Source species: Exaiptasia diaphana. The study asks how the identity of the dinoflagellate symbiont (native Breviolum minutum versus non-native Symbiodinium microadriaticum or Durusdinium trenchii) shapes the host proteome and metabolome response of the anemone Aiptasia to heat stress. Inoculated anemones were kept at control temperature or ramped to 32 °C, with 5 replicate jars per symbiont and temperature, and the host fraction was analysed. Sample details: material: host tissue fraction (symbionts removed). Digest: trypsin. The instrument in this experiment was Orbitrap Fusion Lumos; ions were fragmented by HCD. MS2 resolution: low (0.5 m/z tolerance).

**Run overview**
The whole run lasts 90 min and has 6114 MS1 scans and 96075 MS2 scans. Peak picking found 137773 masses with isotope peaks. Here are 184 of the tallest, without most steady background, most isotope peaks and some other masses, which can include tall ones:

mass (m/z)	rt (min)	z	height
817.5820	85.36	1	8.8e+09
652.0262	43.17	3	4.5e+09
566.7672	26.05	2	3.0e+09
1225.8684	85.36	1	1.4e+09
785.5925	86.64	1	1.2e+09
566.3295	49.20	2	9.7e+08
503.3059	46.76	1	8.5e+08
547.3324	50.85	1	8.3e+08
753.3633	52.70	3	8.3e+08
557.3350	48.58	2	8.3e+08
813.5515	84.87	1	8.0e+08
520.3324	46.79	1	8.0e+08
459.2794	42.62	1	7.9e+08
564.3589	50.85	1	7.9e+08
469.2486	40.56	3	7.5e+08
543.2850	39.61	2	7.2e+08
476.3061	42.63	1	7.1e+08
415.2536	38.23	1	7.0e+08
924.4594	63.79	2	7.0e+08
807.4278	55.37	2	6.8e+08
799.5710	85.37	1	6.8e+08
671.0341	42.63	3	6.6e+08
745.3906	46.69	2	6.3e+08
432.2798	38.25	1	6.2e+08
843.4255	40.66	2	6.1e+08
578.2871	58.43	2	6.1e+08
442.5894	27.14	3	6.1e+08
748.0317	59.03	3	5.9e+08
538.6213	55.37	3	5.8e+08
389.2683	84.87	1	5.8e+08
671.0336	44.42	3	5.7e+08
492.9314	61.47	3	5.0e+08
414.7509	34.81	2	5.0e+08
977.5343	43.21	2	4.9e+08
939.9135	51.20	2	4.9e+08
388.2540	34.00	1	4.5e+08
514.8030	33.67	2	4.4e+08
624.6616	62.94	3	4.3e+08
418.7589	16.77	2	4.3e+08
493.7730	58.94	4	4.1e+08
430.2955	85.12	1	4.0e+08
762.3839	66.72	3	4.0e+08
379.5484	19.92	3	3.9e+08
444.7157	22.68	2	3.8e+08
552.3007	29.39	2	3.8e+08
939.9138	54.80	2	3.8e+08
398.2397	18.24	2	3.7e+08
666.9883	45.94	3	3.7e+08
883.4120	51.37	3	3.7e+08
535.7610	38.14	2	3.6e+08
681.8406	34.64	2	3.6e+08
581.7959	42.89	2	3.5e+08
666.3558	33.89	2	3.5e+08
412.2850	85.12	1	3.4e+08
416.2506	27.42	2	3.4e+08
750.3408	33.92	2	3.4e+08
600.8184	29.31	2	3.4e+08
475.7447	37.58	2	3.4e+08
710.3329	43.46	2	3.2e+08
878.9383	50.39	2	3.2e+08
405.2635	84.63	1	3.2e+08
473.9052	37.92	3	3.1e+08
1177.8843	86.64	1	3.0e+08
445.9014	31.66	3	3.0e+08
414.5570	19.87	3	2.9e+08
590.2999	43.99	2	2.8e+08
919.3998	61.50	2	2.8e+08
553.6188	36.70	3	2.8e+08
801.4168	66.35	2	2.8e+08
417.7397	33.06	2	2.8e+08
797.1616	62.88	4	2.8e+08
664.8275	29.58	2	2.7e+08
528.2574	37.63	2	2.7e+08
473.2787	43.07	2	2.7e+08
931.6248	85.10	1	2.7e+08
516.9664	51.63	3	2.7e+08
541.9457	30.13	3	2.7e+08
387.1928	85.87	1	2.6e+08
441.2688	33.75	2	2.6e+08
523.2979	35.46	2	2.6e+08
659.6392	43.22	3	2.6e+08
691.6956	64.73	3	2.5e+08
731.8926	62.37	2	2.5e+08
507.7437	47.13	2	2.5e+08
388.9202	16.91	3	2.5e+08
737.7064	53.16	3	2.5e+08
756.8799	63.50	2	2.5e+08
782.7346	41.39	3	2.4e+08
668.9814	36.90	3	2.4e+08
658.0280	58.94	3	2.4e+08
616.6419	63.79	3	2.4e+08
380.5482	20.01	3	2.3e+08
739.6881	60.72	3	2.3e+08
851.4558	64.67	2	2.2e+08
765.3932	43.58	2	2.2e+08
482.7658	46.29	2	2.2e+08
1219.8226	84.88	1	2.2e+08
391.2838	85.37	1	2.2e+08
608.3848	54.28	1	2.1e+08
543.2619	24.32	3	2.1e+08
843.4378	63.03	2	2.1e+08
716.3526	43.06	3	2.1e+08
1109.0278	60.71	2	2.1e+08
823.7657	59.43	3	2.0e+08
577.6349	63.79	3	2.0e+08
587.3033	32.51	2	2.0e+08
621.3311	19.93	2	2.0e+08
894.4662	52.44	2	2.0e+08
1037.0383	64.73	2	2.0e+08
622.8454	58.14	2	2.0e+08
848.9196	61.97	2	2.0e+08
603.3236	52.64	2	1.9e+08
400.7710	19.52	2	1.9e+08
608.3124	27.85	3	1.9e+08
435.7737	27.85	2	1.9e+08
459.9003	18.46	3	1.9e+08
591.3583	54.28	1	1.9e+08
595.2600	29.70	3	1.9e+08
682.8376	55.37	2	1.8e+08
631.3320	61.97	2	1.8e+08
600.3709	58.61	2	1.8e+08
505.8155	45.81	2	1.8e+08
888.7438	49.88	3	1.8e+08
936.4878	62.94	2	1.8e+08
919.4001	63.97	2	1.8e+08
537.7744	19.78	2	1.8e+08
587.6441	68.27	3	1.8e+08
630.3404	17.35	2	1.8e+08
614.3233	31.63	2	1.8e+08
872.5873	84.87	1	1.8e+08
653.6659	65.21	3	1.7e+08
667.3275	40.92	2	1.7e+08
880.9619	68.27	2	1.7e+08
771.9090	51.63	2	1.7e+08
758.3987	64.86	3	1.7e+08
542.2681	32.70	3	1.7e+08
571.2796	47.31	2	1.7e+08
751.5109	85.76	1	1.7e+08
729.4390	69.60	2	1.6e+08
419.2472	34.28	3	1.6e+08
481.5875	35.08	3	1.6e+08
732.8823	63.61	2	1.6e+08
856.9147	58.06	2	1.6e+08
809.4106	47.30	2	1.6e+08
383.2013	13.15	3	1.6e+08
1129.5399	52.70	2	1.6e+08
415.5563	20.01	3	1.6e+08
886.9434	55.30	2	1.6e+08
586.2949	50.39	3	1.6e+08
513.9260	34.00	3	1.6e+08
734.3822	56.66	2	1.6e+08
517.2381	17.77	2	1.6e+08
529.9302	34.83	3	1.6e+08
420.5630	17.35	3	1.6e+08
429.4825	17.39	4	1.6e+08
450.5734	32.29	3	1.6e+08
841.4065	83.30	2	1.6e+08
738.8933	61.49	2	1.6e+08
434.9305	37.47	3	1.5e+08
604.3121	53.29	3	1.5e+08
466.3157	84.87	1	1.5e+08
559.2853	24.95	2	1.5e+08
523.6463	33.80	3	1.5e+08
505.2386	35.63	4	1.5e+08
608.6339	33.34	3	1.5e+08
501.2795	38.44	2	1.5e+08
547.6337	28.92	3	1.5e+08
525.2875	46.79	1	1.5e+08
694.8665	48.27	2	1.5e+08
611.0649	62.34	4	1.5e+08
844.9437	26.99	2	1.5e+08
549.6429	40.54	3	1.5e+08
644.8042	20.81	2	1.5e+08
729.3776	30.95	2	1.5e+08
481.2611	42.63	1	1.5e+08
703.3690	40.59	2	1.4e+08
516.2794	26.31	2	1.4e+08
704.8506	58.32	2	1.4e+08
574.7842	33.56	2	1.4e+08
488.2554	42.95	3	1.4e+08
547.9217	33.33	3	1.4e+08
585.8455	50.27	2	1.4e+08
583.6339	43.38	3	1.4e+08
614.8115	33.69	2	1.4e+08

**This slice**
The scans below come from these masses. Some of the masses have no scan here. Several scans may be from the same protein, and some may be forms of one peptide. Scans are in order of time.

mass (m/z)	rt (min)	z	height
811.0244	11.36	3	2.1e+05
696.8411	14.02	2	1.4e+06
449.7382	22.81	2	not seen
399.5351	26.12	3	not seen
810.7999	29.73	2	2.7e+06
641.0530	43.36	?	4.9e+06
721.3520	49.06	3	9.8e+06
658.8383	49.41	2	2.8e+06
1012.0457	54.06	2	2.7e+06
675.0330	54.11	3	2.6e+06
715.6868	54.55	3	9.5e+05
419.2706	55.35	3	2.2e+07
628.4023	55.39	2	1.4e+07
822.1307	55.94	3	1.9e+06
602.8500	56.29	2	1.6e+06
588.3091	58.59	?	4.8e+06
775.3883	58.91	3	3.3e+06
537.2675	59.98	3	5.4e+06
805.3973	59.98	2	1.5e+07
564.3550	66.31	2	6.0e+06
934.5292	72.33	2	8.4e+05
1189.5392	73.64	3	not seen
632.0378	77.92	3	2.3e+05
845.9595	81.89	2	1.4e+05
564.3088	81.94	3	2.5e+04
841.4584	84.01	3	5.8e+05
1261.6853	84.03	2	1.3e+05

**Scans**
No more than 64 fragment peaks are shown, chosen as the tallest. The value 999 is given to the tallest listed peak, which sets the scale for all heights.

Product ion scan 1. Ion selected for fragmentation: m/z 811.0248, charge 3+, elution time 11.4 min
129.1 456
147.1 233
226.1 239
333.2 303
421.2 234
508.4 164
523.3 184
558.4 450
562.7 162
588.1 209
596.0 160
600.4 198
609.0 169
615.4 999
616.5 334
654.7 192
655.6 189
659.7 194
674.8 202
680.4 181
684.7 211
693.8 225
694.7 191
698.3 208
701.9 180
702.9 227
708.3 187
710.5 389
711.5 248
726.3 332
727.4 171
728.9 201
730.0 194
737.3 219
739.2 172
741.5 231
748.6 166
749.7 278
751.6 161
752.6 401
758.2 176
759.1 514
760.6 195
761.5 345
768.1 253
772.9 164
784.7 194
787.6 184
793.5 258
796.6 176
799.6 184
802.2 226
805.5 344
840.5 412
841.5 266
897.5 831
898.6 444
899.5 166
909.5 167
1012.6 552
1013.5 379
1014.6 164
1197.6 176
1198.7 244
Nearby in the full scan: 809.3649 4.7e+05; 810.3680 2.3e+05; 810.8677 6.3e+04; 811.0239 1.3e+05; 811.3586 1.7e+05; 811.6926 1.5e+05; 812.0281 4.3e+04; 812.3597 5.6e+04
Proposed peptide: DGDKGDKGDTGSTGQDGPQGPQGEK (prob. 90%)
Explained peaks: 147.1 y1; 333.2 y3; 558.4 y5; 615.4 y6; 616.5 y6 M+1; 710.5 b15(2+); 759.1 b16-H2O(2+); 768.1 b16(2+); 787.6 b17-H2O(2+); 796.6 b17(2+); 840.5 y8; 841.5 y8 M+1; 897.5 y9; 898.6 y9 M+1; 1012.6 y10; 1013.5 y10 M+1; 1197.6 y12

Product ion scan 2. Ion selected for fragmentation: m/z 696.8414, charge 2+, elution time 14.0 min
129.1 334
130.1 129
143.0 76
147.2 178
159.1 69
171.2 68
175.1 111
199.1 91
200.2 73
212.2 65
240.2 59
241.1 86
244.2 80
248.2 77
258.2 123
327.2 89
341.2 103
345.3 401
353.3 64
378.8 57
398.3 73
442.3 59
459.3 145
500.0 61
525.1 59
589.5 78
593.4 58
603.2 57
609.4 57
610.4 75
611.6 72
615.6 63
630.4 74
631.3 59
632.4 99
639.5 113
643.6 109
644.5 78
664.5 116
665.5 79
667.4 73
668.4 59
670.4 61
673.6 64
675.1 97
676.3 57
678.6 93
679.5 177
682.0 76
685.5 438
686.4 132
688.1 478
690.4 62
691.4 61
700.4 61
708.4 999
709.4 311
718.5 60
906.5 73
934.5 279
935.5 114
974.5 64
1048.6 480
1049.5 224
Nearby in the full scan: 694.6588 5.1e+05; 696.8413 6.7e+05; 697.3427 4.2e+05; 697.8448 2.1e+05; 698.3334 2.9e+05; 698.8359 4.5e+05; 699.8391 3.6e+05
Proposed peptide: TRYATDPENPTK (prob. 99%)
Explained peaks: 129.1 y1-H2O; 147.2 y1; 240.2 b2-H2O; 241.1 b2-NH3; 248.2 y2; 258.2 b2; 327.2 y3-H2O; 345.3 y3; 459.3 y4; 593.4 b5; 667.4 y6-H2O; 685.5 y6; 686.4 y6 M+1; 688.1 precursor-H2O(2+); 690.4 b6-H2O; 708.4 b6; 709.4 b6 M+1; 906.5 a8; 934.5 b8; 935.5 b8 M+1; 1048.6 b9; 1049.5 b9 M+1

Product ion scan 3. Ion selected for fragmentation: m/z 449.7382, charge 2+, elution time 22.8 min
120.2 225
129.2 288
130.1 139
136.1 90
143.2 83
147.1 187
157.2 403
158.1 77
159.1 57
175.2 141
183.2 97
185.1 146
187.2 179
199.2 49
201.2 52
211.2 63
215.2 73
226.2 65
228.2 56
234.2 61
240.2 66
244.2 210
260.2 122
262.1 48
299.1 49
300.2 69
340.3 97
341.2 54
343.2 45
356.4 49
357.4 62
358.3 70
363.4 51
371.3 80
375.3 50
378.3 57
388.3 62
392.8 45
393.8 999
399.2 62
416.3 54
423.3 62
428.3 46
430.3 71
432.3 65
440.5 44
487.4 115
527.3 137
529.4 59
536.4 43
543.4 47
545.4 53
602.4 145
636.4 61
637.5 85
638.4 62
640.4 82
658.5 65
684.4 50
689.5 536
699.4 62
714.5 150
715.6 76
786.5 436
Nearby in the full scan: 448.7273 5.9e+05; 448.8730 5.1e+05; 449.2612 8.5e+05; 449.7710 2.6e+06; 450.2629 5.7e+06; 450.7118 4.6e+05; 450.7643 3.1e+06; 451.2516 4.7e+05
Proposed peptide: not identified

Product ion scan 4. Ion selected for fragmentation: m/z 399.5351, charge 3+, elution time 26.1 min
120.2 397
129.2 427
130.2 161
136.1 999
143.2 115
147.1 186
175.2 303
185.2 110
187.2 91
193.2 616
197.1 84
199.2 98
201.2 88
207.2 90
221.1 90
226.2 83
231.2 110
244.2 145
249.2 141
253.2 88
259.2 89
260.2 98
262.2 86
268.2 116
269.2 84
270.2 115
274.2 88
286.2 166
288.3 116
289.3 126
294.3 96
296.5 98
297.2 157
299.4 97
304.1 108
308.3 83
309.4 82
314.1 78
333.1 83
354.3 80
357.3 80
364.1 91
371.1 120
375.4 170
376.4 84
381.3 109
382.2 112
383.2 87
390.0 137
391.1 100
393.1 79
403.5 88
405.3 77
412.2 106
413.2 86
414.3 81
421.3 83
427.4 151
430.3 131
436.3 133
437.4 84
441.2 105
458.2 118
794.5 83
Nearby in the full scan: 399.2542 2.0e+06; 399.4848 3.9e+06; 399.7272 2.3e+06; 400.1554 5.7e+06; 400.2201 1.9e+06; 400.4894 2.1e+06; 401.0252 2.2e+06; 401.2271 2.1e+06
Proposed peptide: no peptide assigned

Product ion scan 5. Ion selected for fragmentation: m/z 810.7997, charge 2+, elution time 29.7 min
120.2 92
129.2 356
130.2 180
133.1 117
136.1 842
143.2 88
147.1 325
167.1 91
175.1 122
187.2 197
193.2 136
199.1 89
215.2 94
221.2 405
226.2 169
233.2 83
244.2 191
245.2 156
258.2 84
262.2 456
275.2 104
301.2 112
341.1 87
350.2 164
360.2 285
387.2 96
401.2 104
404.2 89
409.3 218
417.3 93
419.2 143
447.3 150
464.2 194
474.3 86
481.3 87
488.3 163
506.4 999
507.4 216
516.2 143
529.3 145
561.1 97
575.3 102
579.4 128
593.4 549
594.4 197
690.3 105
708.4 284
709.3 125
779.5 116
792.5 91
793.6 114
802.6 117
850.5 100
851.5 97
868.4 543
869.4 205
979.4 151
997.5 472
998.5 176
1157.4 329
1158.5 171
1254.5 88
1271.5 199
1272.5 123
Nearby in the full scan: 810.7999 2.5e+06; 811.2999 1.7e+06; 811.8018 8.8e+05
Proposed peptide: YGENC(cam)EC(cam)DSPFDK (prob. 99%)
Explained peaks: 120.2 Imm-F; 129.2 y1-H2O; 147.1 y1; 193.2 a2; 221.2 b2; 244.2 y2-H2O; 262.2 y2; 350.2 b3; 409.3 y3; 447.3 b4-NH3; 464.2 b4; 488.3 y4-H2O; 506.4 y4; 507.4 y4 M+1; 575.3 y5-H2O; 579.4 y9(2+); 593.4 y5; 594.4 y5 M+1; 708.4 y6; 709.3 y6 M+1; 868.4 y7; 869.4 y7 M+1; 979.4 y8-H2O; 997.5 y8; 998.5 y8 M+1; 1157.4 y9; 1158.5 y9 M+1; 1254.5 y10-NH3; 1271.5 y10; 1272.5 y10 M+1

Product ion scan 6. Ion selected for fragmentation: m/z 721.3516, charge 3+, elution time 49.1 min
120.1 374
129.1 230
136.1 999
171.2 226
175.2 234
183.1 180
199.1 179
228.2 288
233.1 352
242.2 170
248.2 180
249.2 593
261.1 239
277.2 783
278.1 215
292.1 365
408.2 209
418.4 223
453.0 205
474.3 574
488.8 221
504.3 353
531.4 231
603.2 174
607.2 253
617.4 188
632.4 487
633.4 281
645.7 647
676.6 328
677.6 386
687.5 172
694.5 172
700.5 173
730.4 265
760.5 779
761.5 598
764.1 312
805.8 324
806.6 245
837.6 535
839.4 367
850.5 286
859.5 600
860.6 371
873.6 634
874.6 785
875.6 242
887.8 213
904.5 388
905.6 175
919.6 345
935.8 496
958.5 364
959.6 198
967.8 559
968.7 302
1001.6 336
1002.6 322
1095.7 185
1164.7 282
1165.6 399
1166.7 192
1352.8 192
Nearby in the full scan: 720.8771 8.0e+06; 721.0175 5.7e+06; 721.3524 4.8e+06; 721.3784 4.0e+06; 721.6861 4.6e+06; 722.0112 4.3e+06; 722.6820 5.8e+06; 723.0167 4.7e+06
Proposed peptide: INPYM(ox)SSPC(cam)HVELILSER as its M+1 isotope (prob. 99%)
Explained peaks: 136.1 Imm-Y; 175.2 y1; 228.2 b2; 504.3 y4; 617.4 y5; 645.7 y16(3+); 730.4 y6; 764.1 y13(2+); 837.6 y14(2+); 859.5 y7; 860.6 y7 M+1; 958.5 y8; 959.6 y8 M+1; 967.8 y16(2+); 1095.7 y9; 1352.8 y11

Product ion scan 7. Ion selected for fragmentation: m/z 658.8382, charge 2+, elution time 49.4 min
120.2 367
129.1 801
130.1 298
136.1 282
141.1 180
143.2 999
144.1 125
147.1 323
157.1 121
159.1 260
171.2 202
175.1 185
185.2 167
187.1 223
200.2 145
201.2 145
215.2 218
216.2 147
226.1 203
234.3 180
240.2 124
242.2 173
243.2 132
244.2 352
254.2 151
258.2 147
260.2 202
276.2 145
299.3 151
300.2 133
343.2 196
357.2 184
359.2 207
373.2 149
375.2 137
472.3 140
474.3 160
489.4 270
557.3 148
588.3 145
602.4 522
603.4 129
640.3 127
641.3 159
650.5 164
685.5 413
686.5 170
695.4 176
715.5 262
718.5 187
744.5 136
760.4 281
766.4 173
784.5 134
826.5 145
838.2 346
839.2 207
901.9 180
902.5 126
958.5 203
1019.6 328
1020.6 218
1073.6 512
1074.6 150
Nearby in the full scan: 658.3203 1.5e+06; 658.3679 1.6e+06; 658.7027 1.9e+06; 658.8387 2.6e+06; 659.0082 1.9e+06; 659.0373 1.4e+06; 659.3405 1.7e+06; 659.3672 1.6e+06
Proposed peptide: GSVDDQIINDLK (prob. 99%)
Explained peaks: 129.1 y1-H2O; 147.1 y1; 226.1 b3-H2O; 242.2 y2-H2O; 244.2 b3; 260.2 y2; 359.2 b4; 375.2 y3; 472.3 y4-NH3; 474.3 b5; 489.4 y4; 602.4 y5 or b6; 715.5 y6 or b7; 958.5 y8; 1073.6 y9; 1074.6 y9 M+1

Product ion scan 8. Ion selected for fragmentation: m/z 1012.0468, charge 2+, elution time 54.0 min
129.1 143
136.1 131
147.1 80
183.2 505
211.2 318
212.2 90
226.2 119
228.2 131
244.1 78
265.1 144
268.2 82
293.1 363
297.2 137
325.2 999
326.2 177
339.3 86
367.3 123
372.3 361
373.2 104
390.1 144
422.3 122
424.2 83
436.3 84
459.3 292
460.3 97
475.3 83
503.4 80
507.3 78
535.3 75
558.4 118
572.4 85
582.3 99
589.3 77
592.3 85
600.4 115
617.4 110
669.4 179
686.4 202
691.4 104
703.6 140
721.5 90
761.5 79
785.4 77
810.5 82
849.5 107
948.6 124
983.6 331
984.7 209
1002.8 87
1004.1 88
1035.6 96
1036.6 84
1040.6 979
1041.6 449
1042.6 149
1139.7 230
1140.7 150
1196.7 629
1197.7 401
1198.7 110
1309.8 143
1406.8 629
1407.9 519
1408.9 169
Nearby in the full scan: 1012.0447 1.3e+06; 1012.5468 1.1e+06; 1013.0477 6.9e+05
Proposed peptide: YEPINPIGVGPTVQVSPQK (prob. 99%)
Explained peaks: 129.1 y1-H2O; 147.1 y1; 265.1 a2; 293.1 b2; 372.3 y3; 373.2 y3 M+1; 390.1 b3; 459.3 y4; 460.3 y4 M+1; 475.3 a4; 503.4 b4; 558.4 y5; 589.3 a5; 600.4 b5-NH3; 617.4 b5; 669.4 y6-NH3; 686.4 y6; 785.4 y7; 810.5 b7-NH3; 983.6 y9; 984.7 y9 M+1; 1040.6 y10; 1041.6 y10 M+1; 1139.7 y11; 1140.7 y11 M+1; 1196.7 y12; 1197.7 y12 M+1; 1309.8 y13; 1406.8 y14; 1407.9 y14 M+1

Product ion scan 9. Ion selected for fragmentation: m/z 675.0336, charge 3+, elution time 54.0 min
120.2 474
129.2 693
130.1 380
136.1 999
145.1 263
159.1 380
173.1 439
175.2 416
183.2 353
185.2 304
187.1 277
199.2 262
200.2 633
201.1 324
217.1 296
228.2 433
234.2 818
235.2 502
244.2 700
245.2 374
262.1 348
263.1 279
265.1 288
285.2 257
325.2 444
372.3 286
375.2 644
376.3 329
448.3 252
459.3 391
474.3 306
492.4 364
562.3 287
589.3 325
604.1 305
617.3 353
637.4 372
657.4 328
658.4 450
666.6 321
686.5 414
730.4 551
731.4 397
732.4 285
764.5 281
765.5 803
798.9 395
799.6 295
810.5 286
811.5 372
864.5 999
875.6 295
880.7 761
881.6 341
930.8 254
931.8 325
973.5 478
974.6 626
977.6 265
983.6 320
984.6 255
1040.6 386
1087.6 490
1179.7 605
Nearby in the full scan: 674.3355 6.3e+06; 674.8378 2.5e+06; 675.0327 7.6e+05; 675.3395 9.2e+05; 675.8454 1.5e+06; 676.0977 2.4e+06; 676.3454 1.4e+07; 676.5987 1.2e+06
Same neutral mass as scan 8, at another charge and at about the same time. Shared peaks include that scan's b5, y3, y4 and y6.
Proposed peptide: YEPINPIGVGPTVQVSPQK (prob. 90%)
Explained peaks: 136.1 Imm-Y; 265.1 a2; 372.3 y3; 459.3 y4; 492.4 y9(2+) or b9(2+); 617.3 b5; 686.5 y6; 810.5 b7-NH3; 930.8 y18(2+); 983.6 y9 or b9; 1040.6 y10 or b10

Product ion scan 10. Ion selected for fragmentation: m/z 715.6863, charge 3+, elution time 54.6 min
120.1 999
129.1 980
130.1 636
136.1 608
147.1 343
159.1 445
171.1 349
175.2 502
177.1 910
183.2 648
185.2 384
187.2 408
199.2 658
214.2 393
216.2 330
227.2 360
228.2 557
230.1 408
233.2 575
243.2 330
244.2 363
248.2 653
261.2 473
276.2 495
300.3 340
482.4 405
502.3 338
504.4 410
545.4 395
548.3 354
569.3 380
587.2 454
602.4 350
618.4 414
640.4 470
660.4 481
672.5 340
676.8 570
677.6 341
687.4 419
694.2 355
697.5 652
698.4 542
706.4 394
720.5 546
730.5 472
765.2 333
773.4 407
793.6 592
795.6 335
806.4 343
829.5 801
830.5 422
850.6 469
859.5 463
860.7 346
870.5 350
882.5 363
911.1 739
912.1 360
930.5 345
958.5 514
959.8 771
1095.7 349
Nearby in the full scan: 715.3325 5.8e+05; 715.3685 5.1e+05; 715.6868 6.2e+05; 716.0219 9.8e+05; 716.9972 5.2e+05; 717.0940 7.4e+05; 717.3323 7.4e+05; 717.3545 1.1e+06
Proposed peptide: INPYMSSPC(cam)HVELILSER (prob. 99%)
Explained peaks: 136.1 Imm-Y; 175.2 y1; 228.2 b2; 504.4 y4; 548.3 y9(2+); 676.8 y11(2+); 706.4 b6; 720.5 y12(2+); 730.5 y6; 765.2 b13(2+); 829.5 y14(2+); 859.5 y7; 911.1 y15(2+); 958.5 y8; 959.8 y16(2+); 1095.7 y9

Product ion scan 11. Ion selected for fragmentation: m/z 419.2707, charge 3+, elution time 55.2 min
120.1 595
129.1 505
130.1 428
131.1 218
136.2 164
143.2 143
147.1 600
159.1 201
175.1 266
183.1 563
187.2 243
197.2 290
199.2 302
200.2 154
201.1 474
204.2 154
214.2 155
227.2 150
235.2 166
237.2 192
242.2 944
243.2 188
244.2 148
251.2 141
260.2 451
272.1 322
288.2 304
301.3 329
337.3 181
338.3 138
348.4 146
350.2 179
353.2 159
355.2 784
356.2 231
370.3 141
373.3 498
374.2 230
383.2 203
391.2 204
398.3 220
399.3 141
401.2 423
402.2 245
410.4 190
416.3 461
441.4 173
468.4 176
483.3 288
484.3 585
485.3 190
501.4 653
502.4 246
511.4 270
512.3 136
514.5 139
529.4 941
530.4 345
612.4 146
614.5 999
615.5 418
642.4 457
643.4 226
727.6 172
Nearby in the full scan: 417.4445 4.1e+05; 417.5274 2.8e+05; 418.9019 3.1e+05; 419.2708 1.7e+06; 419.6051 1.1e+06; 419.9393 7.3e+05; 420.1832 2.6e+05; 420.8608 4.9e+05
Proposed peptide: KSAELLLQLLK (prob. 99%)
Explained peaks: 129.1 y1-H2O; 147.1 y1; 187.2 y3(2+); 199.2 b2-NH3; 242.2 y2-H2O; 251.2 y4(2+); 260.2 y2; 373.3 y3; 416.3 b4; 483.3 y4-H2O; 501.4 y4; 502.4 y4 M+1; 511.4 b5-H2O; 529.4 b5; 530.4 b5 M+1; 614.5 y5; 615.5 y5 M+1; 642.4 b6; 643.4 b6 M+1; 727.6 y6

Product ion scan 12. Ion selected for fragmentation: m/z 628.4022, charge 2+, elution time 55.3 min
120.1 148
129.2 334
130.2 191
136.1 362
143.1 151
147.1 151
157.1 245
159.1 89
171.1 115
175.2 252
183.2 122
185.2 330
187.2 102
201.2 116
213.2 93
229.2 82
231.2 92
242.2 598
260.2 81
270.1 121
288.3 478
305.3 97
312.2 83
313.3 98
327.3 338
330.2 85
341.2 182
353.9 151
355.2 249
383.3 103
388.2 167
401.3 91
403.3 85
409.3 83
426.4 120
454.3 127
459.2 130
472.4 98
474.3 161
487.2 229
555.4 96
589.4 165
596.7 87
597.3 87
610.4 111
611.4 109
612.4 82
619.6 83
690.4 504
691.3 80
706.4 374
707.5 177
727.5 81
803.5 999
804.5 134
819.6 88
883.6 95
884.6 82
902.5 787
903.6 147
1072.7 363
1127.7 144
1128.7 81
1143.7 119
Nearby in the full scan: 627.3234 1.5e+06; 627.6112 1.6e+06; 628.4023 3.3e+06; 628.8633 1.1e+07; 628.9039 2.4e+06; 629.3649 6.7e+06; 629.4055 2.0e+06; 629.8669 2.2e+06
Proposed peptide: no peptide assigned

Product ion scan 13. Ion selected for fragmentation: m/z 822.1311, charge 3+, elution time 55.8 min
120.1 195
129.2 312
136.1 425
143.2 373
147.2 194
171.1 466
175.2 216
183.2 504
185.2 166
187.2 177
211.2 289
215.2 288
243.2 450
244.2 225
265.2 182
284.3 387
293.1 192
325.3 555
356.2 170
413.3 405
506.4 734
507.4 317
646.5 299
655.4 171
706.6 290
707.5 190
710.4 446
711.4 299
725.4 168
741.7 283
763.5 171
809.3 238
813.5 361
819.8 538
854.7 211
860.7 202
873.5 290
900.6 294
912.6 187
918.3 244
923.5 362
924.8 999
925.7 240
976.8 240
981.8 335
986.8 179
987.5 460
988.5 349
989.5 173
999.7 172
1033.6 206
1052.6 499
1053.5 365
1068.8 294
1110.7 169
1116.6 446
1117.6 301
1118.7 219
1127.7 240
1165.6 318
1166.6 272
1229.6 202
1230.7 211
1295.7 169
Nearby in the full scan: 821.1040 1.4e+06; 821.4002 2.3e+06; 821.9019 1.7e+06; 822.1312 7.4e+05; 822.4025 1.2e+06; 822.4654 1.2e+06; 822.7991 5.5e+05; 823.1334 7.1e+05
Compared with scan 8, the neutral mass is about 441.29 Da heavier. The peaks in common include that scan's b2 and y1. Shifted by that mass: scan 8's y3 to 813.5 (y7 here), y4 to 900.6 (y8 here), y5 to 999.7 (y9 here), y6 to 1127.7 (y10 here).
Proposed peptide: YEPINPIGVGPTVQVSPQKVTLK (prob. 99%)
Explained peaks: 129.2 y1-H2O; 136.1 Imm-Y; 147.2 y1; 265.2 a2; 293.1 b2; 741.7 y14(2+); 809.3 b7-H2O; 813.5 y7; 819.8 y16(2+); 900.6 y8; 924.8 y18(2+); 981.8 y19(2+); 999.7 y9; 1052.6 b20(2+); 1110.7 y10-NH3; 1127.7 y10

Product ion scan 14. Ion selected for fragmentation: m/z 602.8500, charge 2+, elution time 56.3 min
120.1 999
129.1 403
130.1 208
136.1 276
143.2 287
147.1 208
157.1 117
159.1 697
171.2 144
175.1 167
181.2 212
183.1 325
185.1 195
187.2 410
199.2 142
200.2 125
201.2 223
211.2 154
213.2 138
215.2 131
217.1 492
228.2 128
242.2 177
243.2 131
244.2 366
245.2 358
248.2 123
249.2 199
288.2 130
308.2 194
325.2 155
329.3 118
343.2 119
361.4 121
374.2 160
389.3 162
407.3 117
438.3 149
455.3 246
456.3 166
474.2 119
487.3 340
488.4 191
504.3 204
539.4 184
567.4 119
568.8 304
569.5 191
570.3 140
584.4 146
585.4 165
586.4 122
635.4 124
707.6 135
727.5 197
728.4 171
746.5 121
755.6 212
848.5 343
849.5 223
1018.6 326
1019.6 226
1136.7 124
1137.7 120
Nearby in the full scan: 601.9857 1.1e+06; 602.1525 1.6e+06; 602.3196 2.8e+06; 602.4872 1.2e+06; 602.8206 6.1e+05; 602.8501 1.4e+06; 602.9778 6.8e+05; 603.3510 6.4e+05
Proposed peptide: SVGLGGVFVIEK (prob. 99%)
Explained peaks: 120.1 Imm-F; 129.1 y1-H2O; 147.1 y1; 159.1 a2; 187.2 b2; 244.2 b3; 329.3 a4; 389.3 y3; 488.4 y4; 570.3 b7; 635.4 y5; 848.5 y8; 849.5 y8 M+1; 1018.6 y10; 1019.6 y10 M+1

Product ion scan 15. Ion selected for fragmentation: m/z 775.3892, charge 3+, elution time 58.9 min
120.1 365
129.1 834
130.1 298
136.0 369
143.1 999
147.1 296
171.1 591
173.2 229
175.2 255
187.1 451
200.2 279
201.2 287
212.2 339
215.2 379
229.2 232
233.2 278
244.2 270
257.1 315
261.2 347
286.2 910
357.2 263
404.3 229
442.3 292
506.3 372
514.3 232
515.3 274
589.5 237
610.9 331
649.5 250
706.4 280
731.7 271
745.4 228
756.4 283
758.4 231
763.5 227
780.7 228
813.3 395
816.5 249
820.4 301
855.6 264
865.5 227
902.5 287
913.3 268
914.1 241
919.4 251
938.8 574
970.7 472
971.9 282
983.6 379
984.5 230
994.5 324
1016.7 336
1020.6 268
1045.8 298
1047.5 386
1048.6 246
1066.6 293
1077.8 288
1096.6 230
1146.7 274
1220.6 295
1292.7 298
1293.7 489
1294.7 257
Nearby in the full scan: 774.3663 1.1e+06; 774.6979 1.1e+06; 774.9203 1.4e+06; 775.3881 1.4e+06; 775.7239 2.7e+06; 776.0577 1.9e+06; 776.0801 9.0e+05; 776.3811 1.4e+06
Proposed peptide: GLDVDSLVVEHIQVNEAPSM(ox)R (prob. 99%)
Explained peaks: 143.1 a2; 171.1 b2; 175.2 y1; 286.2 b3; 357.2 a4; 506.3 y4; 514.3 b10(2+); 649.5 y11(2+); 706.4 y6; 763.5 y13(2+); 813.3 y14(2+); 820.4 y7; 865.5 b16-H2O(2+); 902.5 y8-NH3; 913.3 y16(2+); 919.4 y8; 970.7 y17(2+); 1047.5 y9; 1048.6 y9 M+1; 1066.6 b20-H2O(2+); 1077.8 y19(2+)

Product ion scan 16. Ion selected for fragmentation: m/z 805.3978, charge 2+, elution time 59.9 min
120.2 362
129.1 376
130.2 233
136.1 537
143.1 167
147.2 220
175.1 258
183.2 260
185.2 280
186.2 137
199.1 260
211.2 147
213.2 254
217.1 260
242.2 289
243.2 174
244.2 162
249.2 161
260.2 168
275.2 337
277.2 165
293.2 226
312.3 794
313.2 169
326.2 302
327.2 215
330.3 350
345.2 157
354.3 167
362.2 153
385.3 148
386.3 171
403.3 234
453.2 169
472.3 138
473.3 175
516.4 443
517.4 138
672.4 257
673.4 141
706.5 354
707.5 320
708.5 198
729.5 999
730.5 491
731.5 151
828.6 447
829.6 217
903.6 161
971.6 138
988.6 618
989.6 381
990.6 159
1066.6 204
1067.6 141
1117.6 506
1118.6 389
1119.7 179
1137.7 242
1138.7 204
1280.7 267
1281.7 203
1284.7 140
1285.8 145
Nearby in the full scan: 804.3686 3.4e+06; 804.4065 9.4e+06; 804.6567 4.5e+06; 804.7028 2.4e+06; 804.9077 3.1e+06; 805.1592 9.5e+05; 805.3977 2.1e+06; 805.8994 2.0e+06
Proposed peptide: DTLYEC(cam)VGGVLQGAK (prob. 99%)
Explained peaks: 129.1 y1-H2O; 136.1 Imm-Y; 147.2 y1; 199.1 b2-H2O; 217.1 b2; 275.2 y3; 312.3 b3-H2O; 330.3 b3; 385.3 y4-H2O; 386.3 y4-NH3; 403.3 y4; 516.4 y5; 517.4 y5 M+1; 672.4 y7; 673.4 y7 M+1; 729.5 y8; 730.5 y8 M+1; 828.6 y9; 829.6 y9 M+1; 988.6 y10; 989.6 y10 M+1; 1117.6 y11; 1118.6 y11 M+1; 1280.7 y12; 1281.7 y12 M+1

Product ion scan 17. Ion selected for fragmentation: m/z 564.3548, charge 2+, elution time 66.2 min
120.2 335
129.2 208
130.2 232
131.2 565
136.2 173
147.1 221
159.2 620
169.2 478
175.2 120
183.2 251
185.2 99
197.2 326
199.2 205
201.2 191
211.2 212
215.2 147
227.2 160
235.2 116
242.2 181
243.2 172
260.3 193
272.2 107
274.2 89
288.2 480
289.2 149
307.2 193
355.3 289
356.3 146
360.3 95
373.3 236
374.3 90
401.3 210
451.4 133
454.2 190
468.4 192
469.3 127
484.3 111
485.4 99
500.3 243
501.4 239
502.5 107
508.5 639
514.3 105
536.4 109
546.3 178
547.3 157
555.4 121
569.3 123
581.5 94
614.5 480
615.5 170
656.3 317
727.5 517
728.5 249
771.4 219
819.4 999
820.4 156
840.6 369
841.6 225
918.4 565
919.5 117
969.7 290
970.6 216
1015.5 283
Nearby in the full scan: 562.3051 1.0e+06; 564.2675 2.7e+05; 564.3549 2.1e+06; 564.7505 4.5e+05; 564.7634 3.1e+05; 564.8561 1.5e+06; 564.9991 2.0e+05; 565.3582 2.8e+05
Compared with scan 11, this peptide measures about 128.10 Da lighter. Recurring here: that scan's y1, y2, y3, y4, y5 and y6. Shifted by that mass: that scan's b4 to 288.2 (b3 here), b5 to 401.3 (b4 here), b6 to 514.3 (b5 here).
Proposed peptide: SAELLLQLLK (prob. 99%)
Explained peaks: 129.2 y1-H2O; 130.2 y1-NH3; 131.2 a2; 147.1 y1; 159.2 b2; 242.2 y2-H2O; 260.3 y2; 288.2 b3; 355.3 y3-H2O; 373.3 y3; 401.3 b4; 484.3 y4-NH3; 501.4 y4; 502.5 y4 M+1; 514.3 b5; 555.4 precursor-H2O(2+); 614.5 y5; 615.5 y5 M+1; 727.5 y6; 728.5 y6 M+1; 840.6 y7; 841.6 y7 M+1; 969.7 y8; 970.6 y8 M+1

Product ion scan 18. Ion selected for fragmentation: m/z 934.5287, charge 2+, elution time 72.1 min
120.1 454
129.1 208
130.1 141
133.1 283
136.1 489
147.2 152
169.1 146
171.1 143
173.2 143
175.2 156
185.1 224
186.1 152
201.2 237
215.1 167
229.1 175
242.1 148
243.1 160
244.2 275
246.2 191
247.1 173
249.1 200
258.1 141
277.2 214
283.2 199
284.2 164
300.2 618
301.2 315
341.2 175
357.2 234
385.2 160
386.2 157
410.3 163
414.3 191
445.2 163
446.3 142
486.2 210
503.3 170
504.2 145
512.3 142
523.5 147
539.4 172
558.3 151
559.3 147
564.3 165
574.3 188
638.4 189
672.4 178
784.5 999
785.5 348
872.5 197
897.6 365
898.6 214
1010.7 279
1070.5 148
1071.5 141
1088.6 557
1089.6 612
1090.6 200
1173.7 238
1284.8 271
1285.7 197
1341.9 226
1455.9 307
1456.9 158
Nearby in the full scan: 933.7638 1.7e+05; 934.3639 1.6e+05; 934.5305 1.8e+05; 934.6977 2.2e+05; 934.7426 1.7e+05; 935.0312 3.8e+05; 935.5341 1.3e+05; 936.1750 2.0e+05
Proposed peptide: IADIGGPAYLLPLAQLDK (prob. 99%)
Explained peaks: 129.1 y1-H2O; 136.1 Imm-Y; 147.2 y1; 185.1 b2; 244.2 y2-H2O; 300.2 b3; 357.2 y3-H2O; 385.2 a4; 503.3 y4; 574.3 y5; 784.5 y7; 785.5 y7 M+1; 897.6 y8; 898.6 y8 M+1; 1010.7 y9; 1173.7 y10; 1341.9 y12; 1455.9 y14; 1456.9 y14 M+1

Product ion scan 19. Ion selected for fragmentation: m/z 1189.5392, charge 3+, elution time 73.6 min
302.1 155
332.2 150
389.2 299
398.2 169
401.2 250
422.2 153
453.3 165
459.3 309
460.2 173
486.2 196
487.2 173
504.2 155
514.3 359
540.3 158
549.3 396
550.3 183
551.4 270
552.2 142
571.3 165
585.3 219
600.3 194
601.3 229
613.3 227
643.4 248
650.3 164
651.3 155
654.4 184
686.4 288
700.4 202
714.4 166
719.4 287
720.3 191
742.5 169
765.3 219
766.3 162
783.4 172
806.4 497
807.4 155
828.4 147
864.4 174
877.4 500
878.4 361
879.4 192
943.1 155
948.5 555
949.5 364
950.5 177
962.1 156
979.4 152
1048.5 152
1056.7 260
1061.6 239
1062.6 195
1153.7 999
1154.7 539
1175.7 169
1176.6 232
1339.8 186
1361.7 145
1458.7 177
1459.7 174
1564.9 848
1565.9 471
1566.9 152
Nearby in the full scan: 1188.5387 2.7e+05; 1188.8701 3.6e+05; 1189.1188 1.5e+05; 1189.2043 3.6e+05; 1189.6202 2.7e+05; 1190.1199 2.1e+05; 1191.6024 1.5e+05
Proposed peptide: NFC(cam)EVDVDVVDC(cam)PNLQNSPWNLAASGIC(cam)GNAK as its M+3 isotope (prob. 98%)
Explained peaks: 332.2 y3; 389.2 y4; 422.2 b3; 549.3 y5; 550.3 y5 M+1; 551.4 b4; 650.3 b5; 719.4 y7; 765.3 b6; 806.4 y8; 807.4 y8 M+1; 864.4 b7; 877.4 y9; 878.4 y9 M+1; 948.5 y10; 949.5 y10 M+1; 979.4 b8; 1056.7 y20(2+); 1061.6 y11; 1062.6 y11 M+1; 1175.7 y12; 1361.7 y13; 1458.7 y14; 1459.7 y14 M+1

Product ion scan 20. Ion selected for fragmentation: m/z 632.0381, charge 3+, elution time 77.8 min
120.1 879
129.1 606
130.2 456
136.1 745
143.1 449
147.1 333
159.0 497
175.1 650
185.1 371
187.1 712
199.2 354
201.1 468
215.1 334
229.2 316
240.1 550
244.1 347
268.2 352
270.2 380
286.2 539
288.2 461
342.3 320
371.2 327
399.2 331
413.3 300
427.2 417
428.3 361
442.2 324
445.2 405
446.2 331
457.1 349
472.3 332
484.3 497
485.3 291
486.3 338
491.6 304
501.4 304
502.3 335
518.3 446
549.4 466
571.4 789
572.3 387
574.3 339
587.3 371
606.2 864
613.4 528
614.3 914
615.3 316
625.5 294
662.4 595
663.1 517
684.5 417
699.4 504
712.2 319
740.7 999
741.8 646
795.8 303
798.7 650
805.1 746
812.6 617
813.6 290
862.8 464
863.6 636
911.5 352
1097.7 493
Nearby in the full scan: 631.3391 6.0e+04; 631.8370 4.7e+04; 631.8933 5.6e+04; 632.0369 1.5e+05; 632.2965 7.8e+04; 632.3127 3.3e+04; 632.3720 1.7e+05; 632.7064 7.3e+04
Proposed peptide: EGVEGVILDAVLKPLVSR (prob. 99%)
Explained peaks: 175.1 y1; 187.1 b2; 286.2 b3; 472.3 b5; 549.4 y10(2+); 571.4 y5; 572.3 y5 M+1; 606.2 y11(2+); 662.4 y12(2+) or b13(2+); 684.5 b7; 699.4 y6; 712.2 y13(2+); 740.7 y14(2+); 805.1 y15(2+); 812.6 y7; 813.6 y7 M+1; 911.5 y8; 1097.7 y10

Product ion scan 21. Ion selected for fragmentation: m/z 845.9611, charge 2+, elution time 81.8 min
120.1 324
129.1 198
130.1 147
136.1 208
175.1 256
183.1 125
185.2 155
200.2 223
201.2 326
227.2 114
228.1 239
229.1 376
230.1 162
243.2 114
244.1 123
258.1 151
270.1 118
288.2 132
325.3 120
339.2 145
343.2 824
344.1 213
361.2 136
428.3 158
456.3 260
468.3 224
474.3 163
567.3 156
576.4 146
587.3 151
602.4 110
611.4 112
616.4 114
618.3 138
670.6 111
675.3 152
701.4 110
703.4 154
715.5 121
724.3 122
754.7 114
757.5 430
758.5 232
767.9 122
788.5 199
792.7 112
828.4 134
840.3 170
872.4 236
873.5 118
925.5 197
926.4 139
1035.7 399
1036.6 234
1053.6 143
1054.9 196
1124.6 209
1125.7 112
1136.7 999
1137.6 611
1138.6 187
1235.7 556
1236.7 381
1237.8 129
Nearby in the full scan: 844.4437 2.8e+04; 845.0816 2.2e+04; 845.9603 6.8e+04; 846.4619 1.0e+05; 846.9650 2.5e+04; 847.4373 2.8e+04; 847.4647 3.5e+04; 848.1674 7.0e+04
Proposed peptide: DLNLVTYDGILLWR (prob. 99%)
Explained peaks: 136.1 Imm-Y; 175.1 y1; 201.2 a2; 229.1 b2; 343.2 b3; 361.2 y2; 428.3 a4; 456.3 b4; 474.3 y3; 587.3 y4; 757.5 y6; 758.5 y6 M+1; 788.5 y13(2+); 872.4 y7; 873.5 y7 M+1; 1035.7 y8; 1036.6 y8 M+1; 1136.7 y9; 1137.6 y9 M+1; 1235.7 y10; 1236.7 y10 M+1

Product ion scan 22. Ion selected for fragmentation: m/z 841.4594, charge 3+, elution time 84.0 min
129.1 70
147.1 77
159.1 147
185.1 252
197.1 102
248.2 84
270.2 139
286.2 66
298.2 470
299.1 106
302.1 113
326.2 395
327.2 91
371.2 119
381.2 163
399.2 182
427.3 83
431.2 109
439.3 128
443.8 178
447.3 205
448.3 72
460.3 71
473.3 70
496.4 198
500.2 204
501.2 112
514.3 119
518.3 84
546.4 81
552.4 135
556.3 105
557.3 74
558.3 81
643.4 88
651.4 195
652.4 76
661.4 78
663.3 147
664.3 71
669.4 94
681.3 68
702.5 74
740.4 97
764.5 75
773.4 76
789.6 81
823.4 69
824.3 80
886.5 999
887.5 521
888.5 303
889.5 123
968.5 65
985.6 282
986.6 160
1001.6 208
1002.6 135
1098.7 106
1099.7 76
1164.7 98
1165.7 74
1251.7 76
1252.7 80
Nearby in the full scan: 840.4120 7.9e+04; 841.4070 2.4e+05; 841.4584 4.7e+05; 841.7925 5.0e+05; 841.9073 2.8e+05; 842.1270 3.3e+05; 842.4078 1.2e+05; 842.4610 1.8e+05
Proposed peptide: (ac)-AALTDFPVEPLDLLVPSLEELAK (prob. 99%)
Explained peaks: 129.1 y1-H2O; 147.1 y1; 185.1 b2; 270.2 a3; 298.2 b3; 381.2 b4-H2O; 399.2 b4; 443.8 y8(2+); 460.3 y4; 496.4 b5-H2O; 514.3 b5; 643.4 b6-H2O; 661.4 b6; 702.5 y6; 740.4 b7-H2O; 789.6 y7; 886.5 y8; 887.5 y8 M+1; 985.6 y9; 1098.7 y10; 1099.7 y10 M+1

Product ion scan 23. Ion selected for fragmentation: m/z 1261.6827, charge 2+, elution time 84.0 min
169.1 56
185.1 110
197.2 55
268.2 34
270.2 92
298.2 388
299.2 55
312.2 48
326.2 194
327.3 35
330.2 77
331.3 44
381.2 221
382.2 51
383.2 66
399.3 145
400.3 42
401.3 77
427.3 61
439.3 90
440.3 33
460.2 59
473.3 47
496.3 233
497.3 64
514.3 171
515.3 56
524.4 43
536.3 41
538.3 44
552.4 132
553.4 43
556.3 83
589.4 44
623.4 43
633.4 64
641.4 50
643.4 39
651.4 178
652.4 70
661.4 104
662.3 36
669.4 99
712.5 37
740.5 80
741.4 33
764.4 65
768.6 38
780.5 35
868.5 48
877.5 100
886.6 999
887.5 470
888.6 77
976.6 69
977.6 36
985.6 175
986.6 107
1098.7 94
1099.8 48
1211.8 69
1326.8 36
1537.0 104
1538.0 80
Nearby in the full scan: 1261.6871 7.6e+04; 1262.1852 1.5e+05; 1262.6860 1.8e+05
Same neutral mass as scan 22, at another charge and at about the same time. Recurring here: scan 22's b3, b4, b5, b6, y4, y8, y9 and y10.
Proposed peptide: (ac)-AALTDFPVEPLDLLVPSLEELAK (prob. 99%)
Explained peaks: 185.1 b2; 270.2 a3; 298.2 b3; 331.3 y3; 381.2 b4-H2O; 399.3 b4; 400.3 b4 M+1; 460.2 y4; 496.3 b5-H2O; 514.3 b5; 515.3 b5 M+1; 589.4 y5; 633.4 a6; 643.4 b6-H2O; 661.4 b6; 662.3 b6 M+1; 740.5 b7-H2O; 868.5 y8-H2O; 886.6 y8; 887.5 y8 M+1; 985.6 y9; 1098.7 y10; 1099.8 y10 M+1; 1211.8 y11; 1326.8 y12; 1537.0 y14

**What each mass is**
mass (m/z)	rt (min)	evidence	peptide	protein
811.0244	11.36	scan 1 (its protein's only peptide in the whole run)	DGDKGDKGDTGSTGQDGPQGPQGEK	Collagen-like protein (A0A913WQG9) (rests on one peptide)
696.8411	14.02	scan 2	TRYATDPENPTK	Large ribosomal subunit protein uL22 (A0A913XZB6)
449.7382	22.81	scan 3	no label	-
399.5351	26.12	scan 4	no label	-
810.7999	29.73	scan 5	YGENC(cam)EC(cam)DSPFDK	Integrin beta (A0A913WWA3)
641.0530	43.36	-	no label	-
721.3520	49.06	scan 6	INPYM(ox)SSPC(cam)HVELILSER as its M+1 isotope	Large ribosomal subunit protein uL22 (A0A913XZB6)
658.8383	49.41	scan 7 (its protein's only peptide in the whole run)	GSVDDQIINDLK	COMM domain-containing protein (A0A913WUE6) (rests on one peptide)
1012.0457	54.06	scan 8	YEPINPIGVGPTVQVSPQK	Integrin beta (A0A913WWA3)
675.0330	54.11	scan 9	YEPINPIGVGPTVQVSPQK	Integrin beta (A0A913WWA3)
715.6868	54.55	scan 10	INPYMSSPC(cam)HVELILSER	Large ribosomal subunit protein uL22 (A0A913XZB6)
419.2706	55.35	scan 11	KSAELLLQLLK	Large ribosomal subunit protein uL22 (A0A913XZB6)
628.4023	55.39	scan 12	no label	-
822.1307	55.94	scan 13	YEPINPIGVGPTVQVSPQKVTLK	Integrin beta (A0A913WWA3)
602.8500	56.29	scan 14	SVGLGGVFVIEK	DUF1907 domain-containing protein (A0A913WV67)
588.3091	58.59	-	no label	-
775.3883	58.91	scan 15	GLDVDSLVVEHIQVNEAPSM(ox)R	Large ribosomal subunit protein uL22 (A0A913XZB6)
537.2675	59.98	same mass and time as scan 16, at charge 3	DTLYEC(cam)VGGVLQGAK	Ribosomal protein (A0A913XEK2)
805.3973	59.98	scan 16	DTLYEC(cam)VGGVLQGAK	Ribosomal protein (A0A913XEK2)
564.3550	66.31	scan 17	SAELLLQLLK	Large ribosomal subunit protein uL22 (A0A913XZB6)
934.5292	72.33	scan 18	IADIGGPAYLLPLAQLDK	DUF1907 domain-containing protein (A0A913WV67)
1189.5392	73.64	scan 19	NFC(cam)EVDVDVVDC(cam)PNLQNSPWNLAASGIC(cam)GNAK as its M+3 isotope	DUF1907 domain-containing protein (A0A913WV67)
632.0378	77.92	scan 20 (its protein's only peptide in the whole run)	EGVEGVILDAVLKPLVSR	Protein unc-80 homolog (A0A913XTK3) (rests on one peptide)
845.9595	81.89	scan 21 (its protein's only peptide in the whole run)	DLNLVTYDGILLWR	Uncharacterized protein (A0A913YPY4) (rests on one peptide)
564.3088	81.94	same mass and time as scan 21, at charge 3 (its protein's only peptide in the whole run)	DLNLVTYDGILLWR	Uncharacterized protein (A0A913YPY4) (rests on one peptide)
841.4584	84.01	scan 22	(ac)-AALTDFPVEPLDLLVPSLEELAK	DUF1907 domain-containing protein (A0A913WV67)
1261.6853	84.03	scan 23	(ac)-AALTDFPVEPLDLLVPSLEELAK	DUF1907 domain-containing protein (A0A913WV67)

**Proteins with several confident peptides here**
- Scans 2, 6, 10, 11, 15 and 17: 5 peptides of Large ribosomal subunit protein uL22 (A0A913XZB6). These scans cover residues 2-13, 88-98, 108-128 and 138-155 of its 185 residues.
- Scans 5, 8, 9 and 13: 3 peptides of Integrin beta (A0A913WWA3). These scans cover residues 77-99 and 378-390 of its 686 residues.
- Scans 14, 18, 19, 22 and 23: 4 peptides of DUF1907 domain-containing protein (A0A913WV67). These scans cover residues 2-24, 33-82 and 203-214 of its 317 residues.